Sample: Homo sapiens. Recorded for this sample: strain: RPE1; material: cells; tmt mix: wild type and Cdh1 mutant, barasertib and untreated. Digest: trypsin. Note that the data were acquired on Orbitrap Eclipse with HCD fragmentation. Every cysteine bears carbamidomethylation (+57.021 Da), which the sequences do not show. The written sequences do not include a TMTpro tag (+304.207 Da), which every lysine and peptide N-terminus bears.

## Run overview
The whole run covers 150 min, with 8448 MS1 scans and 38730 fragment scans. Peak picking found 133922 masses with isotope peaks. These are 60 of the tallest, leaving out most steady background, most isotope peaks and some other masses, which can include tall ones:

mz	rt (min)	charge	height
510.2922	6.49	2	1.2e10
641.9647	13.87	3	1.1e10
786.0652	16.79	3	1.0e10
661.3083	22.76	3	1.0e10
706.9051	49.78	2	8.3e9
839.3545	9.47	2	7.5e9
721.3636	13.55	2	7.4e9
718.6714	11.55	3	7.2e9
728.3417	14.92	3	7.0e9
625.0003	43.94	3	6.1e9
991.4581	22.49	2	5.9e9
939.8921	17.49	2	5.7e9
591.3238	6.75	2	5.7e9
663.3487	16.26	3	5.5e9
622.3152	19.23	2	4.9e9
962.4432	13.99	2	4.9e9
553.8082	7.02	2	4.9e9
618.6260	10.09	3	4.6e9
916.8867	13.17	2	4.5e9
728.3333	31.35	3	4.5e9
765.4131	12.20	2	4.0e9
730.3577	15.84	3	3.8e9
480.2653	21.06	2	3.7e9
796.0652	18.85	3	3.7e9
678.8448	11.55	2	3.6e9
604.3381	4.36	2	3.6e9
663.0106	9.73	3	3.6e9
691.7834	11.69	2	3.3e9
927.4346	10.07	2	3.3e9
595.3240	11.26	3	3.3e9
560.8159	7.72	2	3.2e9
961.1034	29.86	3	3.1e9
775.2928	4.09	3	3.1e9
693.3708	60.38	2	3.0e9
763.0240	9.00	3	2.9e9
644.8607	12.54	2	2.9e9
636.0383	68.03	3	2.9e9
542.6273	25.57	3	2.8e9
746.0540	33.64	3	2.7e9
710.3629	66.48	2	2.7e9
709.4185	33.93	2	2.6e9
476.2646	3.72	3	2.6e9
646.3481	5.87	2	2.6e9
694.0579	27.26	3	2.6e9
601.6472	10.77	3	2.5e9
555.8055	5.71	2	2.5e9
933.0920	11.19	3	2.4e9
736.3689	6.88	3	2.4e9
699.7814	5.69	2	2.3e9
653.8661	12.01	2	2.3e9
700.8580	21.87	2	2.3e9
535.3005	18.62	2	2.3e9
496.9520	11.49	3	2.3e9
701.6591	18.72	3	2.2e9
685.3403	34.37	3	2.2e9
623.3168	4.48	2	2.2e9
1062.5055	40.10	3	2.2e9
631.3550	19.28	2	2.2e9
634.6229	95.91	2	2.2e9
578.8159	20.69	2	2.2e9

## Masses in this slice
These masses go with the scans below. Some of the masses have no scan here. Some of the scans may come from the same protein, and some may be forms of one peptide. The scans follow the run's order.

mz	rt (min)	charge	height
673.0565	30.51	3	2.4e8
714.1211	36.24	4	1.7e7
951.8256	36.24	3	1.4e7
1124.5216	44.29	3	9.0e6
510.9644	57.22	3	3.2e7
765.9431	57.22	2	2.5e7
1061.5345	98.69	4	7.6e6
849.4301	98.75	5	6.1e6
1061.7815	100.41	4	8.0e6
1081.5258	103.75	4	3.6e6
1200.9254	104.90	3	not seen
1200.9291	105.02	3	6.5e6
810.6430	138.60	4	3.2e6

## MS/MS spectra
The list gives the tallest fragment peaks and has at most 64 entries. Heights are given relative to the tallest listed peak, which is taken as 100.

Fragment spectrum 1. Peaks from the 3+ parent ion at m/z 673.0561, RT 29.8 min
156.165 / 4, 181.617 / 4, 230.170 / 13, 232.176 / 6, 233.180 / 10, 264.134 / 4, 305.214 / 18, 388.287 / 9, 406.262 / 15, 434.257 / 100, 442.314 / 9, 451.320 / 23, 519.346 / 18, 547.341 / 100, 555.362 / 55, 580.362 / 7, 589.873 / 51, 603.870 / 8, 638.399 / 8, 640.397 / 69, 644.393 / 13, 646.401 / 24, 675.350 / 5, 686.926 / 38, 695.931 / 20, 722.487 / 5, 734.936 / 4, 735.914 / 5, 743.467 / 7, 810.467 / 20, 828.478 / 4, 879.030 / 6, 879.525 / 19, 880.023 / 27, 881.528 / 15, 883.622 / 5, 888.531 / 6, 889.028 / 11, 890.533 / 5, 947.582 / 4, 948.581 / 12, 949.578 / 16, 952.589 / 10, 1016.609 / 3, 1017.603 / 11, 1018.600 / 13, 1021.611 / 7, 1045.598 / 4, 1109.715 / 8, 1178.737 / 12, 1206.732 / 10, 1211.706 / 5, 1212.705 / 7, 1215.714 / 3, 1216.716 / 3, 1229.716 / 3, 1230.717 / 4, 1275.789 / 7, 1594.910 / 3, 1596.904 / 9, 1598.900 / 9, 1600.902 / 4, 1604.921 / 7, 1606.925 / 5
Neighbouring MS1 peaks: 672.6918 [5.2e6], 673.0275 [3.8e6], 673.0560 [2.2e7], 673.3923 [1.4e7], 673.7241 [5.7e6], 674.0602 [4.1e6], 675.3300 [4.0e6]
Proposed sequence: ELPPS(+79.97)PEKK
Estimated confidence: 0.99
Lower-ranked matches: n/a
From: Microtubule-associated protein 4 (MAP4, P27816)
Matched peaks:
| m/z | ion |
|---|---|
| 451.320 | y1 |
| 883.622 | y2 |
| 442.314 | y2++ |
| 1109.715 | y4 |
| 555.362 | y4++ |
| 735.914 | y7++ |
| 434.257 | b1 |
| 547.341 | b2 |
| 644.393 | b3 |
| 1178.737 | y5-H3PO4 |
| 589.873 | y5-H3PO4++ |
| 1275.789 | y6-H3PO4 |
| 638.399 | y6-H3PO4++ |
| 686.926 | y7-H3PO4++ |
| 743.467 | y8-H3PO4++ |
| 810.467 | b5-H3PO4 |
| 734.936 | b8-H3PO4++ |
| 406.262 | a1 |
| 519.346 | a2 |
| 640.397 | parent-H3PO4+++ |
| 305.214 | intact tag |

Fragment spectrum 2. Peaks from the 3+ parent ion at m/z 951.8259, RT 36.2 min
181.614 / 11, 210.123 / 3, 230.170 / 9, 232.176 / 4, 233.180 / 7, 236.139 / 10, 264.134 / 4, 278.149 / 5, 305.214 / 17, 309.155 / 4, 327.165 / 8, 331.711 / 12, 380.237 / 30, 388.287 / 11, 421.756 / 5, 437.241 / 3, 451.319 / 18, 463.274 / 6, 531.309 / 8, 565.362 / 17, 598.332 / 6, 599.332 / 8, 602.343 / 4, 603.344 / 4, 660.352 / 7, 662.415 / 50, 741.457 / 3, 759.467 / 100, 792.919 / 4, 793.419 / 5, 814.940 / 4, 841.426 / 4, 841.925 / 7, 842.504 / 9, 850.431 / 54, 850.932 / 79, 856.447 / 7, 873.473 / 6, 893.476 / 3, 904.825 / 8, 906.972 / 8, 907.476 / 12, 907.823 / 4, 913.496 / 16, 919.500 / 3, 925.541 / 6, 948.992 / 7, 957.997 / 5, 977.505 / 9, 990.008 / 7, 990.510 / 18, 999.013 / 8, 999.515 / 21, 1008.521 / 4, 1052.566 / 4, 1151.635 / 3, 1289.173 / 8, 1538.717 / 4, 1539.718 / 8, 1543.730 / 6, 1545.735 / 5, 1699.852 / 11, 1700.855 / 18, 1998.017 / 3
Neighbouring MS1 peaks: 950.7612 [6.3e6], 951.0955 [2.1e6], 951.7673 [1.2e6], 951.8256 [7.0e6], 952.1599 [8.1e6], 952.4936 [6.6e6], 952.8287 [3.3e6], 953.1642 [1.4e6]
Proposed sequence: PEEGRPVVSGTGNDITT(+79.97)PPNK
Estimated confidence: 0.98
Lower-ranked matches: n/a
From: Microtubule-associated protein 4 (MAP4, P27816)
Matched peaks:
| m/z | ion |
|---|---|
| 451.319 | y1 |
| 565.362 | y2 |
| 662.415 | y3 |
| 331.711 | y3++ |
| 759.467 | y4 |
| 380.237 | y4++ |
| 531.309 | b2 |
| 660.352 | b3 |
| 873.473 | b5 |
| 437.241 | b5++ |
| 792.919 | b13++ |
| 1699.852 | b14 |
| 850.431 | b14++ |
| 906.972 | b15++ |
| 741.457 | y4-H2O |
| 842.504 | y5-H3PO4 |
| 421.756 | y5-H3PO4++ |
| 856.447 | b5-NH3 |
| 1052.566 | b7-NH3 |
| 1151.635 | b8-NH3 |
| 841.426 | b14-H2O++ |
| 841.925 | b14-NH3++ |
| 948.992 | b16-NH3++ |
| 999.013 | b17-H3PO4++ |
| 309.155 | internal PPN |
| 305.214 | intact tag |
| 793.419 | b13++ isotope |
| 850.932 | b14++ isotope |
| 907.476 | b15++ isotope |
| 1700.855 | b14 isotope |

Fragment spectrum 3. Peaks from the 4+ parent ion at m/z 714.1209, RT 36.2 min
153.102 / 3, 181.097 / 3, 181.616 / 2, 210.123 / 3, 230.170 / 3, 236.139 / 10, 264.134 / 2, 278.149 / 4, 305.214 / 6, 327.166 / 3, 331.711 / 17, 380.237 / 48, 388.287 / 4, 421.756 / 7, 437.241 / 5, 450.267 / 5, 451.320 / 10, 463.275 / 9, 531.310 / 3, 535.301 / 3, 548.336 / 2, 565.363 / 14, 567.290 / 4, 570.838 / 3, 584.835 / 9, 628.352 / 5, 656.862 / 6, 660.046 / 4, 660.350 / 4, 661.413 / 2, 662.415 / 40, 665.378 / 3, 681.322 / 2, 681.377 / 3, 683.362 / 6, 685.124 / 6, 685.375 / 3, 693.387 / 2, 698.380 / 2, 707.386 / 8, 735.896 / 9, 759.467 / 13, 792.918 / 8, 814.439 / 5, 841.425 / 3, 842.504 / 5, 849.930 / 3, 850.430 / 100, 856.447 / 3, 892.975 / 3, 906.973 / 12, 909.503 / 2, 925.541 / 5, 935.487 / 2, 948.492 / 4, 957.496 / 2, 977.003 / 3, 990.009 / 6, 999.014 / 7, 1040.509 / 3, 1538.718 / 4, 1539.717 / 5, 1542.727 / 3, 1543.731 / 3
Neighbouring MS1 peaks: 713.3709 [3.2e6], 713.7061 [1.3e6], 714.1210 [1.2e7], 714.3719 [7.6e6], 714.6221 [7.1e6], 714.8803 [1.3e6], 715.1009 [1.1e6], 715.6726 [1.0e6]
Same neutral mass as scan 2, at another charge and at about the same time. Shared peaks include scan 2's b14++, b15++, y1, y2, y3, y3++, y4 and y4++.
Proposed sequence: PEEGRPVVSGTGNDITT(+79.97)PPNK
Estimated confidence: 0.98
Lower-ranked matches: n/a
From: Microtubule-associated protein 4 (MAP4, P27816)
Matched peaks:
| m/z | ion |
|---|---|
| 451.320 | y1 |
| 565.363 | y2 |
| 662.415 | y3 |
| 331.711 | y3++ |
| 759.467 | y4 |
| 380.237 | y4++ |
| 531.310 | b2 |
| 660.350 | b3 |
| 437.241 | b5++ |
| 535.301 | b7++ |
| 584.835 | b8++ |
| 628.352 | b9++ |
| 656.862 | b10++ |
| 707.386 | b11++ |
| 735.896 | b12++ |
| 792.918 | b13++ |
| 850.430 | b14++ |
| 906.973 | b15++ |
| 957.496 | b16++ |
| 548.336 | y2-NH3 |
| 842.504 | y5-H3PO4 |
| 421.756 | y5-H3PO4++ |
| 856.447 | b5-NH3 |
| 698.380 | b11-H2O++ |
| 841.425 | b14-H2O++ |
| 948.492 | b16-H2O++ |
| 999.014 | b17-H3PO4++ |
| 305.214 | intact tag |

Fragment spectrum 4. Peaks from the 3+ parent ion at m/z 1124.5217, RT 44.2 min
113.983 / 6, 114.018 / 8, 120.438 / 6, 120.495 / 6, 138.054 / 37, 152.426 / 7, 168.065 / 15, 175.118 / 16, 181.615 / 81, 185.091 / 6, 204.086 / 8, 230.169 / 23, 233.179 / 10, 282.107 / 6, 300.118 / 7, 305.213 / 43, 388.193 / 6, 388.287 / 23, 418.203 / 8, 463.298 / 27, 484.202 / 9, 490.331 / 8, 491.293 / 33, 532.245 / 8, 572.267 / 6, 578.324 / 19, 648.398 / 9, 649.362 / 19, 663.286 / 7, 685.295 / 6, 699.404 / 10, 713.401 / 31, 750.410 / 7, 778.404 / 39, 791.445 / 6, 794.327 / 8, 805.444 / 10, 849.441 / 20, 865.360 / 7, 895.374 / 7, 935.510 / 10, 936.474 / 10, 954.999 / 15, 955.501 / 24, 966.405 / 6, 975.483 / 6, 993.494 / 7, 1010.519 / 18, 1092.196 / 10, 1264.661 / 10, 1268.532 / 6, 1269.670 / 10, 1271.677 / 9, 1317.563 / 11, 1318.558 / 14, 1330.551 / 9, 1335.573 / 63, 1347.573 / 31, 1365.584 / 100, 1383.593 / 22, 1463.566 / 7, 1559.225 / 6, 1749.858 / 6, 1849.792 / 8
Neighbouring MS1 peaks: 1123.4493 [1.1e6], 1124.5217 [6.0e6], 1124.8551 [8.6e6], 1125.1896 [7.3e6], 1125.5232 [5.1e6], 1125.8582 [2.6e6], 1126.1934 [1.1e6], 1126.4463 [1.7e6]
Proposed sequence: WSAEASGKPSPSDPGSGTATMMNSSS(+79.97)R
Estimated confidence: 0.35
Lower-ranked matches: WSAEASGKPSPSDPGSGTATMMNS(+79.97)SSR (confidence 0.35); WSAEASGKPSPSDPGSGTATMMNSS(+79.97)SR (confidence 0.25)
From: Transport and Golgi organization protein 1 homolog (MIA3, Q5JRA6)
Matched peaks (best match):
| m/z | ion |
|---|---|
| 175.118 | y1 |
| 1463.566 | y14 |
| 491.293 | b1 |
| 578.324 | b2 |
| 649.362 | b3 |
| 778.404 | b4 |
| 849.441 | b5 |
| 936.474 | b6 |
| 993.494 | b7 |
| 713.401 | b8++ |
| 805.444 | b10++ |
| 954.999 | b13++ |
| 418.203 | y4-H3PO4 |
| 532.245 | y5-H3PO4 |
| 663.286 | y6-H3PO4 |
| 794.327 | y7-H3PO4 |
| 895.374 | y8-H3PO4 |
| 966.405 | y9-H3PO4 |
| 1268.532 | y13-H3PO4 |
| 1365.584 | y14-H3PO4 |
| 975.483 | b7-H2O |
| 463.298 | a1 |
| 750.410 | a4 |
| 282.107 | internal PSD-H2O |
| 300.118 | internal PSD |
| 484.202 | internal PSPSD |
| 648.398 | internal ASGK |
| 305.213 | intact tag |
| 955.501 | b13++ isotope |

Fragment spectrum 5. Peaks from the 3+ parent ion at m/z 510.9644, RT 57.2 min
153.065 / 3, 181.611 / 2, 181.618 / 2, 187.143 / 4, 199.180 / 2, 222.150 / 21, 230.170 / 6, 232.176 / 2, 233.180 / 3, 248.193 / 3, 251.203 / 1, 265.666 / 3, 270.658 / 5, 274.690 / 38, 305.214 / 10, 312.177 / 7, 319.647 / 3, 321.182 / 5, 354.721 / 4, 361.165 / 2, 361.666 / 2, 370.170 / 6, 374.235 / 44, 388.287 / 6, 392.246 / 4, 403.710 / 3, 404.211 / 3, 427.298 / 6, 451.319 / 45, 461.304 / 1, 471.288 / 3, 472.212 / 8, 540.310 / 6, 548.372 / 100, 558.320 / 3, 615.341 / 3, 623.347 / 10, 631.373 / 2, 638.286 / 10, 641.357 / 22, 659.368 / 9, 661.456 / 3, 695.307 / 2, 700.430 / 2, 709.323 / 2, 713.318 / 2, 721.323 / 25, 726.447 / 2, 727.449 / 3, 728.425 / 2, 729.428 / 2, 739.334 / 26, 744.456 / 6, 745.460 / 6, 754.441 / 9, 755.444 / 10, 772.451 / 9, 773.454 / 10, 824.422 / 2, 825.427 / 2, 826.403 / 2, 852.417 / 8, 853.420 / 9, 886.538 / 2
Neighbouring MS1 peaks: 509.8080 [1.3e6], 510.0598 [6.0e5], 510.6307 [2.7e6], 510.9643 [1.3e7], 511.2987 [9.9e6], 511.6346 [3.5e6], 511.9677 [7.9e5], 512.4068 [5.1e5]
Proposed sequence: S(+79.97)PSTLLPK
Estimated confidence: 0.98
Lower-ranked matches: n/a
From: Microtubule-associated protein 4 (MAP4, P27816)
Matched peaks:
| m/z | ion |
|---|---|
| 451.319 | y1 |
| 548.372 | y2 |
| 274.690 | y2++ |
| 661.456 | y3 |
| 472.212 | b1 |
| 471.288 | b2-H3PO4 |
| 558.320 | b3-H3PO4 |
| 638.286 | b3-H2O |
| 659.368 | b4-H3PO4 |
| 739.334 | b4-H2O |
| 772.451 | b5-H3PO4 |
| 852.417 | b5-H2O |
| 305.214 | intact tag |

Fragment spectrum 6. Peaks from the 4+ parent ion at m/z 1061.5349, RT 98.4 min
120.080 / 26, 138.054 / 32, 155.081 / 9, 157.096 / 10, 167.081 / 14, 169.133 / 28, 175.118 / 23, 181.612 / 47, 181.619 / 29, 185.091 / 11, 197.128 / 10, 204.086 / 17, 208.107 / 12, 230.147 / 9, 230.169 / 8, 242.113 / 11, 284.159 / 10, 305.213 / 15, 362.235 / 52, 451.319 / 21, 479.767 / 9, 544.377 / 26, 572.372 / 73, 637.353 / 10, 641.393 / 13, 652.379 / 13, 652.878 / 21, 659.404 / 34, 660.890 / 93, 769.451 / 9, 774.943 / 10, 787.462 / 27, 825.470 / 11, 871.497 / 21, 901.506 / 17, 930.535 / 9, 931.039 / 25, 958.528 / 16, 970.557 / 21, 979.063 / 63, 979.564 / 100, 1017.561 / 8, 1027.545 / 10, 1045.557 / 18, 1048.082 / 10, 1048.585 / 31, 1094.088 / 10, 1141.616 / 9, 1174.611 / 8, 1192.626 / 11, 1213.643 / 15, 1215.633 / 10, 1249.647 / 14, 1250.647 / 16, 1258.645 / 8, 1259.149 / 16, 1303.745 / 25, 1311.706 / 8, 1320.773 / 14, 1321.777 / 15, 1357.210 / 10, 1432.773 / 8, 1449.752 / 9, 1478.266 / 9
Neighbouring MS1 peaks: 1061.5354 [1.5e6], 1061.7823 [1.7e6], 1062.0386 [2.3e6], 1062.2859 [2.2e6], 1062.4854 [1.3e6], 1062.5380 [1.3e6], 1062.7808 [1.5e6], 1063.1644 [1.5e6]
Proposed sequence: GPLSQNGSFGPSPVSGGECS(+79.97)PPLTVEPPVRPLSATLNR
Estimated confidence: 0.60
Lower-ranked matches: GPLSQNGSFGPS(+79.97)PVSGGECSPPLTVEPPVRPLSATLNR (confidence 0.15); GPLSQNGSFGPSPVS(+79.97)GGECSPPLTVEPPVRPLSATLNR (confidence 0.15)
From: Transport and Golgi organization protein 1 homolog (MIA3, Q5JRA6)
Matched peaks (best match):
| m/z | ion |
|---|---|
| 175.118 | y1 |
| 871.497 | y8 |
| 1320.773 | y12 |
| 660.890 | y12++ |
| 774.943 | y14++ |
| 825.470 | y15++ |
| 930.535 | y17++ |
| 979.063 | y18++ |
| 362.235 | b1 |
| 572.372 | b3 |
| 659.404 | b4 |
| 787.462 | b5 |
| 901.506 | b6 |
| 958.528 | b7 |
| 1045.557 | b8 |
| 1192.626 | b9 |
| 1249.647 | b10 |
| 1303.745 | y12-NH3 |
| 652.379 | y12-NH3++ |
| 970.557 | y18-NH3++ |
| 1258.645 | y24-H3PO4++ |
| 641.393 | b4-H2O |
| 769.451 | b5-H2O |
| 1027.545 | b8-H2O |
| 1174.611 | b9-H2O |
| 544.377 | a3 |
| 1017.561 | a8 |
| 155.081 | internal GP |
| 157.096 | internal PS-CO |
| 167.081 | internal PS-H2O |
| 169.133 | internal PV-CO |
| 185.091 | internal PS |
| 197.128 | internal PV |
| 242.113 | internal GPS |
| 284.159 | internal SPV |
| 637.353 | internal PPLTVE |
| 120.080 | imm(F) |
| 305.213 | intact tag |
| 979.564 | y18++ isotope |
| 1250.647 | b10 isotope |
| 1259.149 | y24-H3PO4++ isotope |
| 1321.777 | y12 isotope |

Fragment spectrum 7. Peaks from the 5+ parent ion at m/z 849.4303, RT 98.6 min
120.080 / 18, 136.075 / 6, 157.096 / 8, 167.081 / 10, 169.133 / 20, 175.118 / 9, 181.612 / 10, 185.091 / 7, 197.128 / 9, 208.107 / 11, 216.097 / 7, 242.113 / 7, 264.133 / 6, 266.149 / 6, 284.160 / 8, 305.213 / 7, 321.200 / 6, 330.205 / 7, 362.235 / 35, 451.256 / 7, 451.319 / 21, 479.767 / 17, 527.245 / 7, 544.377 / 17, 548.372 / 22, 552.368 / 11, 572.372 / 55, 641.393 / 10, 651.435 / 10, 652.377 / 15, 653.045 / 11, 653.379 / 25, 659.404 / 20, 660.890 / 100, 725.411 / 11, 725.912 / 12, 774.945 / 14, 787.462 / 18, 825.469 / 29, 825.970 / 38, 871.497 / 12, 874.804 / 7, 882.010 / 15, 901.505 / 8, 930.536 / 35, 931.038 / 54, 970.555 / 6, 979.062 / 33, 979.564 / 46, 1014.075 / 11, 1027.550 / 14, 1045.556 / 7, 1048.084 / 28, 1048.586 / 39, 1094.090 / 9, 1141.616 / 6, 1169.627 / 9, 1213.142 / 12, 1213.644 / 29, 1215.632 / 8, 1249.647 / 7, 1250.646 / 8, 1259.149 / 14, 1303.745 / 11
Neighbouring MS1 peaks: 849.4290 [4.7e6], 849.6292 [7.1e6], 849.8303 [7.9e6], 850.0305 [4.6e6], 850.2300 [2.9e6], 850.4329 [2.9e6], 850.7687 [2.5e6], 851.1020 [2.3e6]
Proposed sequence: GPLSQNGSFGPS(+79.97)PVSGGECSPPLTVEPPVRPLSATLNR
Estimated confidence: 0.45
Lower-ranked matches: GPLSQNGSFGPSPVSGGECS(+79.97)PPLTVEPPVRPLSATLNR (confidence 0.35); GPLSQNGSFGPSPVS(+79.97)GGECSPPLTVEPPVRPLSATLNR (confidence 0.10)
From: Transport and Golgi organization protein 1 homolog (MIA3, Q5JRA6)
Matched peaks (best match):
| m/z | ion |
|---|---|
| 175.118 | y1 |
| 871.497 | y8 |
| 660.890 | y12++ |
| 725.411 | y13++ |
| 774.945 | y14++ |
| 825.469 | y15++ |
| 882.010 | y16++ |
| 930.536 | y17++ |
| 979.062 | y18++ |
| 653.045 | y18+++ |
| 362.235 | b1 |
| 572.372 | b3 |
| 659.404 | b4 |
| 787.462 | b5 |
| 901.505 | b6 |
| 1045.556 | b8 |
| 1249.647 | b10 |
| 1303.745 | y12-NH3 |
| 652.377 | y12-NH3++ |
| 970.555 | y18-NH3++ |
| 1014.075 | y19-NH3++ |
| 1094.090 | y20-NH3++ |
| 1215.632 | y23-NH3++ |
| 1259.149 | y24-NH3++ |
| 641.393 | b4-H2O |
| 1027.550 | b8-H2O |
| 544.377 | a3 |
| 157.096 | internal SP-CO |
| 167.081 | internal SP-H2O |
| 169.133 | internal PV-CO |
| 185.091 | internal SP |
| 197.128 | internal PV |
| 216.097 | internal SQ |
| 266.149 | internal PVS-H2O |
| 284.160 | internal PVS |
| 527.245 | internal PVSGGE |
| 120.080 | imm(F) |
| 305.213 | intact tag |
| 653.379 | y18+++ isotope |
| 725.912 | y13++ isotope |
| 825.970 | y15++ isotope |
| 931.038 | y17++ isotope |
| 979.564 | y18++ isotope |
| 1250.646 | b10 isotope |

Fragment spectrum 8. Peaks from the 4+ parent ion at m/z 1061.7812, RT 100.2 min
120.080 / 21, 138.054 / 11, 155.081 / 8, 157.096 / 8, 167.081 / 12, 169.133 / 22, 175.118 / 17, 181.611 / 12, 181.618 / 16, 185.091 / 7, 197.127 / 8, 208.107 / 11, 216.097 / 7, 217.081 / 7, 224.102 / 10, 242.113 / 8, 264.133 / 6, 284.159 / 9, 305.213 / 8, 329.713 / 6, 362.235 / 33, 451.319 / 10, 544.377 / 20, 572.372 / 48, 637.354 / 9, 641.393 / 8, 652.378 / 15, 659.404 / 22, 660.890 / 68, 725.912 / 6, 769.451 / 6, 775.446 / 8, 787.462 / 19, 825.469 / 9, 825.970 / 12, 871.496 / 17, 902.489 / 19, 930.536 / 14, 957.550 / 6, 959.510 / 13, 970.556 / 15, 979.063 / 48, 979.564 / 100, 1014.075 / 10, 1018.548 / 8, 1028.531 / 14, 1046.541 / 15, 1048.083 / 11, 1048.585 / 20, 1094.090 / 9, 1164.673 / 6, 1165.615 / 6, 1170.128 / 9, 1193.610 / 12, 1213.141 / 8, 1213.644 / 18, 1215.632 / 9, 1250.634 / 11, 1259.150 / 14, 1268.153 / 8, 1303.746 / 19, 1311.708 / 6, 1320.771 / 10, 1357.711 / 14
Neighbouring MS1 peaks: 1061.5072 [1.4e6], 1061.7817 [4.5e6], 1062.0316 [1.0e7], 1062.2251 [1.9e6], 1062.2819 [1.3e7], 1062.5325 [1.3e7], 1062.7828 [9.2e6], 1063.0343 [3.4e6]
Proposed sequence: GPLSQN(+0.98)GS(+79.97)FGPSPVSGGECSPPLTVEPPVRPLSATLNR
Estimated confidence: 0.90
Lower-ranked matches: n/a
From: Transport and Golgi organization protein 1 homolog (MIA3, Q5JRA6)
Matched peaks:
| m/z | ion |
|---|---|
| 175.118 | y1 |
| 871.496 | y8 |
| 1320.771 | y12 |
| 660.890 | y12++ |
| 825.469 | y15++ |
| 930.536 | y17++ |
| 979.063 | y18++ |
| 362.235 | b1 |
| 572.372 | b3 |
| 659.404 | b4 |
| 787.462 | b5 |
| 902.489 | b6 |
| 959.510 | b7 |
| 1303.746 | y12-NH3 |
| 652.378 | y12-NH3++ |
| 970.556 | y18-NH3++ |
| 1014.075 | y19-NH3++ |
| 1094.090 | y20-NH3++ |
| 1215.632 | y23-NH3++ |
| 1259.150 | y24-NH3++ |
| 641.393 | b4-H2O |
| 769.451 | b5-H2O |
| 1028.531 | b8-H3PO4 |
| 544.377 | a3 |
| 155.081 | internal GP |
| 157.096 | internal PS-CO |
| 167.081 | internal PS-H2O |
| 169.133 | internal PV-CO |
| 185.091 | internal PS |
| 197.127 | internal PV |
| 216.097 | internal SQ |
| 224.102 | internal GPS-H2O |
| 242.113 | internal GPS |
| 284.159 | internal SPV |
| 637.354 | internal PPLTVE |
| 120.080 | imm(F) |
| 305.213 | intact tag |
| 825.970 | y15++ isotope |
| 979.564 | y18++ isotope |

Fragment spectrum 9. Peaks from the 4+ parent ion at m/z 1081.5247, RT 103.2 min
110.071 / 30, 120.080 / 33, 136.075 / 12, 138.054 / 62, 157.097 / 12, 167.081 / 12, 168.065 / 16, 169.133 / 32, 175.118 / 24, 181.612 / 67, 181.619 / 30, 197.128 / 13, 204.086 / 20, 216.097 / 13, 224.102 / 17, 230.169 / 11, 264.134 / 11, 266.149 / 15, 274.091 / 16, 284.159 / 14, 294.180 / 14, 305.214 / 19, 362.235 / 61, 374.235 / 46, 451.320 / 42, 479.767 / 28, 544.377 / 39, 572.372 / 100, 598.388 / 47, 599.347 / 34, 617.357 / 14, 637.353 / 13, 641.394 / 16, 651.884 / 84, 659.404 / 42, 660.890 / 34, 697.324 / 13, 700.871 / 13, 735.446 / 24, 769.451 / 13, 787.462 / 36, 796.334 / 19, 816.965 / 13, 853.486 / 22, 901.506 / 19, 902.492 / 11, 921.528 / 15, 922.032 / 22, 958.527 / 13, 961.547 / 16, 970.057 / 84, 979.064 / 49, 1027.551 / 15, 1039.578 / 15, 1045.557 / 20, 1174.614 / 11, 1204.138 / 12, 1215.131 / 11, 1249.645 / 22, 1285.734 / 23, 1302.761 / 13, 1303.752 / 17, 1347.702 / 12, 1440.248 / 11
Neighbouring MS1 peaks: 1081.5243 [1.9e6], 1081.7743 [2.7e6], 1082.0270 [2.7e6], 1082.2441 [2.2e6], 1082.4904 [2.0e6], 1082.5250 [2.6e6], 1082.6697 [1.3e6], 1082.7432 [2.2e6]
Proposed sequence: GPLSQNGSFGPS(+79.97)PVSGGECSPPLTVEPPVRPLS(+79.97)ATLNR
Estimated confidence: 0.45
Lower-ranked matches: GPLSQNGSFGPS(+79.97)PVSGGECSPPLTVEPPVRPLSAT(+79.97)LNR (confidence 0.20); GPLSQNGSFGPSPVS(+79.97)GGECSPPLTVEPPVRPLS(+79.97)ATLNR (confidence 0.10); GPLSQNGSFGPSPVS(+79.97)GGECSPPLTVEPPVRPLSAT(+79.97)LNR (confidence 0.05)
From: Transport and Golgi organization protein 1 homolog (MIA3, Q5JRA6)
Matched peaks (best match):
| m/z | ion |
|---|---|
| 175.118 | y1 |
| 700.871 | y12++ |
| 362.235 | b1 |
| 572.372 | b3 |
| 659.404 | b4 |
| 787.462 | b5 |
| 901.506 | b6 |
| 958.527 | b7 |
| 1045.557 | b8 |
| 1249.645 | b10 |
| 853.486 | y8-H3PO4 |
| 1302.761 | y12-H3PO4 |
| 651.884 | y12-H3PO4++ |
| 921.528 | y17-H3PO4++ |
| 970.057 | y18-H3PO4++ |
| 1215.131 | y23-H3PO4++ |
| 641.394 | b4-H2O |
| 769.451 | b5-H2O |
| 1027.551 | b8-H2O |
| 1174.614 | b9-H2O |
| 544.377 | a3 |
| 169.133 | internal PV-CO |
| 197.128 | internal PV |
| 216.097 | internal SQ |
| 266.149 | internal PVS-H2O |
| 284.159 | internal PVS |
| 294.180 | internal PPV |
| 637.353 | internal PPLTVE |
| 120.080 | imm(F) |
| 305.214 | intact tag |
| 922.032 | y17-H3PO4++ isotope |

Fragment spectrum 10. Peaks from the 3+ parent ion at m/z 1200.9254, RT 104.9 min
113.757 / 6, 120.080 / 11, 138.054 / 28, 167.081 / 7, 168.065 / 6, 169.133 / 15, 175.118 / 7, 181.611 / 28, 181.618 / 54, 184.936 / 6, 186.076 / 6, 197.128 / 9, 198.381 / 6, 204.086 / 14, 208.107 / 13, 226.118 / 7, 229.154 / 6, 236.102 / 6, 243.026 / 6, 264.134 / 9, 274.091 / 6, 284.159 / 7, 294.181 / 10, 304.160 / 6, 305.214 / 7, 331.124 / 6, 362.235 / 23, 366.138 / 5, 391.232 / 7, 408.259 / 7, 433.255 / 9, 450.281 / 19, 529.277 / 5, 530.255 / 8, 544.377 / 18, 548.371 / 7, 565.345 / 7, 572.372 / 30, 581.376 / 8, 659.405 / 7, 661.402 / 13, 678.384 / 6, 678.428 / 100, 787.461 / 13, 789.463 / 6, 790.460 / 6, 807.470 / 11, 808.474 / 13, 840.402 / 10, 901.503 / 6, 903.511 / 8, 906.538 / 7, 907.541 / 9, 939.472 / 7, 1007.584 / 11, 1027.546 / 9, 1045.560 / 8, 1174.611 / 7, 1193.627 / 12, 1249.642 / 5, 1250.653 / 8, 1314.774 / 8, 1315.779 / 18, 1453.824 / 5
Proposed sequence: GPLSQNGSFGPS(+79.97)PVSGGECSPPLTVEPPVRPL
Estimated confidence: 0.45
Lower-ranked matches: GPLSQNGSFGPSPVSGGECS(+79.97)PPLTVEPPVRPL (confidence 0.35); GPLSQNGSFGPSPVS(+79.97)GGECSPPLTVEPPVRPL (confidence 0.05)
From: Transport and Golgi organization protein 1 homolog (MIA3, Q5JRA6)
Matched peaks (best match):
| m/z | ion |
|---|---|
| 229.154 | y2 |
| 581.376 | y5 |
| 678.428 | y6 |
| 807.470 | y7 |
| 906.538 | y8 |
| 1007.584 | y9 |
| 1314.774 | y12 |
| 362.235 | b1 |
| 572.372 | b3 |
| 659.405 | b4 |
| 787.461 | b5 |
| 901.503 | b6 |
| 1045.560 | b8 |
| 1249.642 | b10 |
| 661.402 | y6-NH3 |
| 789.463 | y7-H2O |
| 1027.546 | b8-H2O |
| 1174.611 | b9-H2O |
| 544.377 | a3 |
| 169.133 | internal PV-CO |
| 197.128 | internal PV |
| 284.159 | internal PVS |
| 294.181 | internal PPV |
| 331.124 | internal SGGE |
| 450.281 | internal PPVR |
| 120.080 | imm(F) |
| 305.214 | intact tag |
| 1250.653 | b10 isotope |

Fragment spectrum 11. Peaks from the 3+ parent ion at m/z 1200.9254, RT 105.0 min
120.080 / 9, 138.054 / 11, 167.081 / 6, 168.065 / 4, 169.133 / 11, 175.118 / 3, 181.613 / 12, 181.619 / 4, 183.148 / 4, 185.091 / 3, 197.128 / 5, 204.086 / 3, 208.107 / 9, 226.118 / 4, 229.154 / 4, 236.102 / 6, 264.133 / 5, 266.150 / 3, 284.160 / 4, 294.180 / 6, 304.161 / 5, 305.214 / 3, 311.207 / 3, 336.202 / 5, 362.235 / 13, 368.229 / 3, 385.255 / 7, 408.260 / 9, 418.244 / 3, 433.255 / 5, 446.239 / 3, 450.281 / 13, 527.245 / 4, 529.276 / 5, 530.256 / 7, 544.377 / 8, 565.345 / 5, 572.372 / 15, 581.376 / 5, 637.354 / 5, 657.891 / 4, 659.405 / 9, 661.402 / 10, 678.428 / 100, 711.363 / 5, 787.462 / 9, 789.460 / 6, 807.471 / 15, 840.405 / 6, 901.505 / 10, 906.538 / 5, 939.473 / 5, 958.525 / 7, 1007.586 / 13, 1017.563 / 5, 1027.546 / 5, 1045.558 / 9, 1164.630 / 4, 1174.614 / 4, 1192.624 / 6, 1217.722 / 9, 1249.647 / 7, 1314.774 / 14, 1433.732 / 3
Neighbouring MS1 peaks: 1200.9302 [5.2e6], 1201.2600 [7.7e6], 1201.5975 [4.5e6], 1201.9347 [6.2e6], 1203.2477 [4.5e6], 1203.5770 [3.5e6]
Against scan 8, the neutral mass is about 643.34 Da lighter. Shared peaks include that scan's b1, b3, b4 and b5.
Proposed sequence: GPLSQNGSFGPSPVSGGECS(+79.97)PPLTVEPPVRPL
Estimated confidence: 0.80
Lower-ranked matches: GPLSQNGSFGPSPVS(+79.97)GGECSPPLTVEPPVRPL (confidence 0.15)
From: Transport and Golgi organization protein 1 homolog (MIA3, Q5JRA6)
Matched peaks (best match):
| m/z | ion |
|---|---|
| 229.154 | y2 |
| 385.255 | y3 |
| 581.376 | y5 |
| 678.428 | y6 |
| 807.471 | y7 |
| 906.538 | y8 |
| 1007.586 | y9 |
| 1217.722 | y11 |
| 1314.774 | y12 |
| 657.891 | y12++ |
| 362.235 | b1 |
| 572.372 | b3 |
| 659.405 | b4 |
| 787.462 | b5 |
| 901.505 | b6 |
| 958.525 | b7 |
| 1045.558 | b8 |
| 1192.624 | b9 |
| 1249.647 | b10 |
| 1433.732 | b12 |
| 368.229 | y3-NH3 |
| 661.402 | y6-NH3 |
| 789.460 | y7-H2O |
| 1027.546 | b8-H2O |
| 1174.614 | b9-H2O |
| 544.377 | a3 |
| 1017.563 | a8 |
| 1164.630 | a9 |
| 167.081 | internal PS-H2O |
| 169.133 | internal PV-CO |
| 185.091 | internal PS |
| 197.128 | internal PV |
| 266.150 | internal SPV-H2O |
| 284.160 | internal SPV |
| 294.180 | internal PPV |
| 450.281 | internal PPVR |
| 527.245 | internal PVSGGE |
| 637.354 | internal PPLTVE |
| 120.080 | imm(F) |
| 305.214 | intact tag |

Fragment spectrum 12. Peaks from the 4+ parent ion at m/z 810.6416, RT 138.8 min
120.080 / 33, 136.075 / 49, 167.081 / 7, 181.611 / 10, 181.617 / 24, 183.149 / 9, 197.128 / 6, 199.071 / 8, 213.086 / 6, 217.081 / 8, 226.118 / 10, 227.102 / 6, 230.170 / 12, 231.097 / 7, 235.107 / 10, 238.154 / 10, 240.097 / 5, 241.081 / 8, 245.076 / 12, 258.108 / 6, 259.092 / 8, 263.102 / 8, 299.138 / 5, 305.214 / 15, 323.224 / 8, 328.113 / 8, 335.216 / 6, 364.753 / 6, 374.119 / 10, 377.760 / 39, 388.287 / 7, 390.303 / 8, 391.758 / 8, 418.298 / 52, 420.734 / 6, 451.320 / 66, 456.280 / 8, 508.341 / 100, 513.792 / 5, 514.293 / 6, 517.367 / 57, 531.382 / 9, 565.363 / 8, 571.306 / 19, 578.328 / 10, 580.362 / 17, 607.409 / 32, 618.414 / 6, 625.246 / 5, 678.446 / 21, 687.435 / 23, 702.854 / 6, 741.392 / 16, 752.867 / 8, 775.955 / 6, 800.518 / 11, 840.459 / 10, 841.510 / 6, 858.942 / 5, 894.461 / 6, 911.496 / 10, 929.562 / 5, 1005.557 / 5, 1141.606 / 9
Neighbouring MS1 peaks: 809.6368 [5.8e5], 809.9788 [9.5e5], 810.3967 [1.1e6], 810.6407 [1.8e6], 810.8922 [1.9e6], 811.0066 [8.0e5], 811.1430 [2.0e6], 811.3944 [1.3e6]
Proposed sequence: LVTS(+79.97)LEDDFDEELDTEYYAVGK
Estimated confidence: 0.95
Lower-ranked matches: n/a
From: Transport and Golgi organization protein 1 homolog (MIA3, Q5JRA6)
Matched peaks:
| m/z | ion |
|---|---|
| 451.320 | y1 |
| 508.341 | y2 |
| 607.409 | y3 |
| 678.446 | y4 |
| 841.510 | y5 |
| 418.298 | b1 |
| 517.367 | b2 |
| 618.414 | b3 |
| 687.435 | b4-H3PO4 |
| 800.518 | b5-H3PO4 |
| 929.562 | b6-H3PO4 |
| 390.303 | a1 |
| 199.071 | internal DT-H2O |
| 213.086 | internal TE-H2O |
| 217.081 | internal DT |
| 231.097 | internal TE |
| 235.107 | internal YA |
| 241.081 | internal EE-H2O |
| 245.076 | internal ED |
| 259.092 | internal EE |
| 263.102 | internal DF |
| 374.119 | internal DEE |
| 120.080 | imm(F) |
| 136.075 | imm(Y) |
| 305.214 | intact tag |

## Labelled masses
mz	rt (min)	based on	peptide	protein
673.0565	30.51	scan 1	ELPPS(+79.97)PEKK	MAP4
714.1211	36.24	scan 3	PEEGRPVVSGTGNDITT(+79.97)PPNK	MAP4
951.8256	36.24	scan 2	PEEGRPVVSGTGNDITT(+79.97)PPNK	MAP4
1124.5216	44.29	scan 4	WSAEASGKPSPSDPGSGTATMMNSSS(+79.97)R (site uncertain)	MIA3
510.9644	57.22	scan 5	S(+79.97)PSTLLPK	MAP4
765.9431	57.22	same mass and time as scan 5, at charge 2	S(+79.97)PSTLLPK	MAP4
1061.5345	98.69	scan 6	GPLSQNGSFGPSPVSGGECS(+79.97)PPLTVEPPVRPLSATLNR (site uncertain)	MIA3
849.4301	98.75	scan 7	GPLSQNGSFGPS(+79.97)PVSGGECSPPLTVEPPVRPLSATLNR (site uncertain)	MIA3
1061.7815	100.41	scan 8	GPLSQN(+0.98)GS(+79.97)FGPSPVSGGECSPPLTVEPPVRPLSATLNR	MIA3
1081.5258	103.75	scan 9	GPLSQNGSFGPS(+79.97)PVSGGECSPPLTVEPPVRPLS(+79.97)ATLNR (site uncertain)	MIA3
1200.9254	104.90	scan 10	GPLSQNGSFGPS(+79.97)PVSGGECSPPLTVEPPVRPL (site uncertain)	MIA3
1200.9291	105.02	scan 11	GPLSQNGSFGPSPVSGGECS(+79.97)PPLTVEPPVRPL (site uncertain)	MIA3
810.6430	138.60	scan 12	LVTS(+79.97)LEDDFDEELDTEYYAVGK	MIA3

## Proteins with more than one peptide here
- Scans 1, 2, 3 and 5: 3 peptides of Microtubule-associated protein 4 (MAP4, P27816). These scans cover residues 671-700 and 825-832 of its 1152 residues.
- Scans 4, 6, 7, 8, 9, 10, 11 and 12: 4 peptides of Transport and Golgi organization protein 1 homolog (MIA3, Q5JRA6). These scans cover residues 295-316, 1659-1696 and 1716-1742 of its 1907 residues.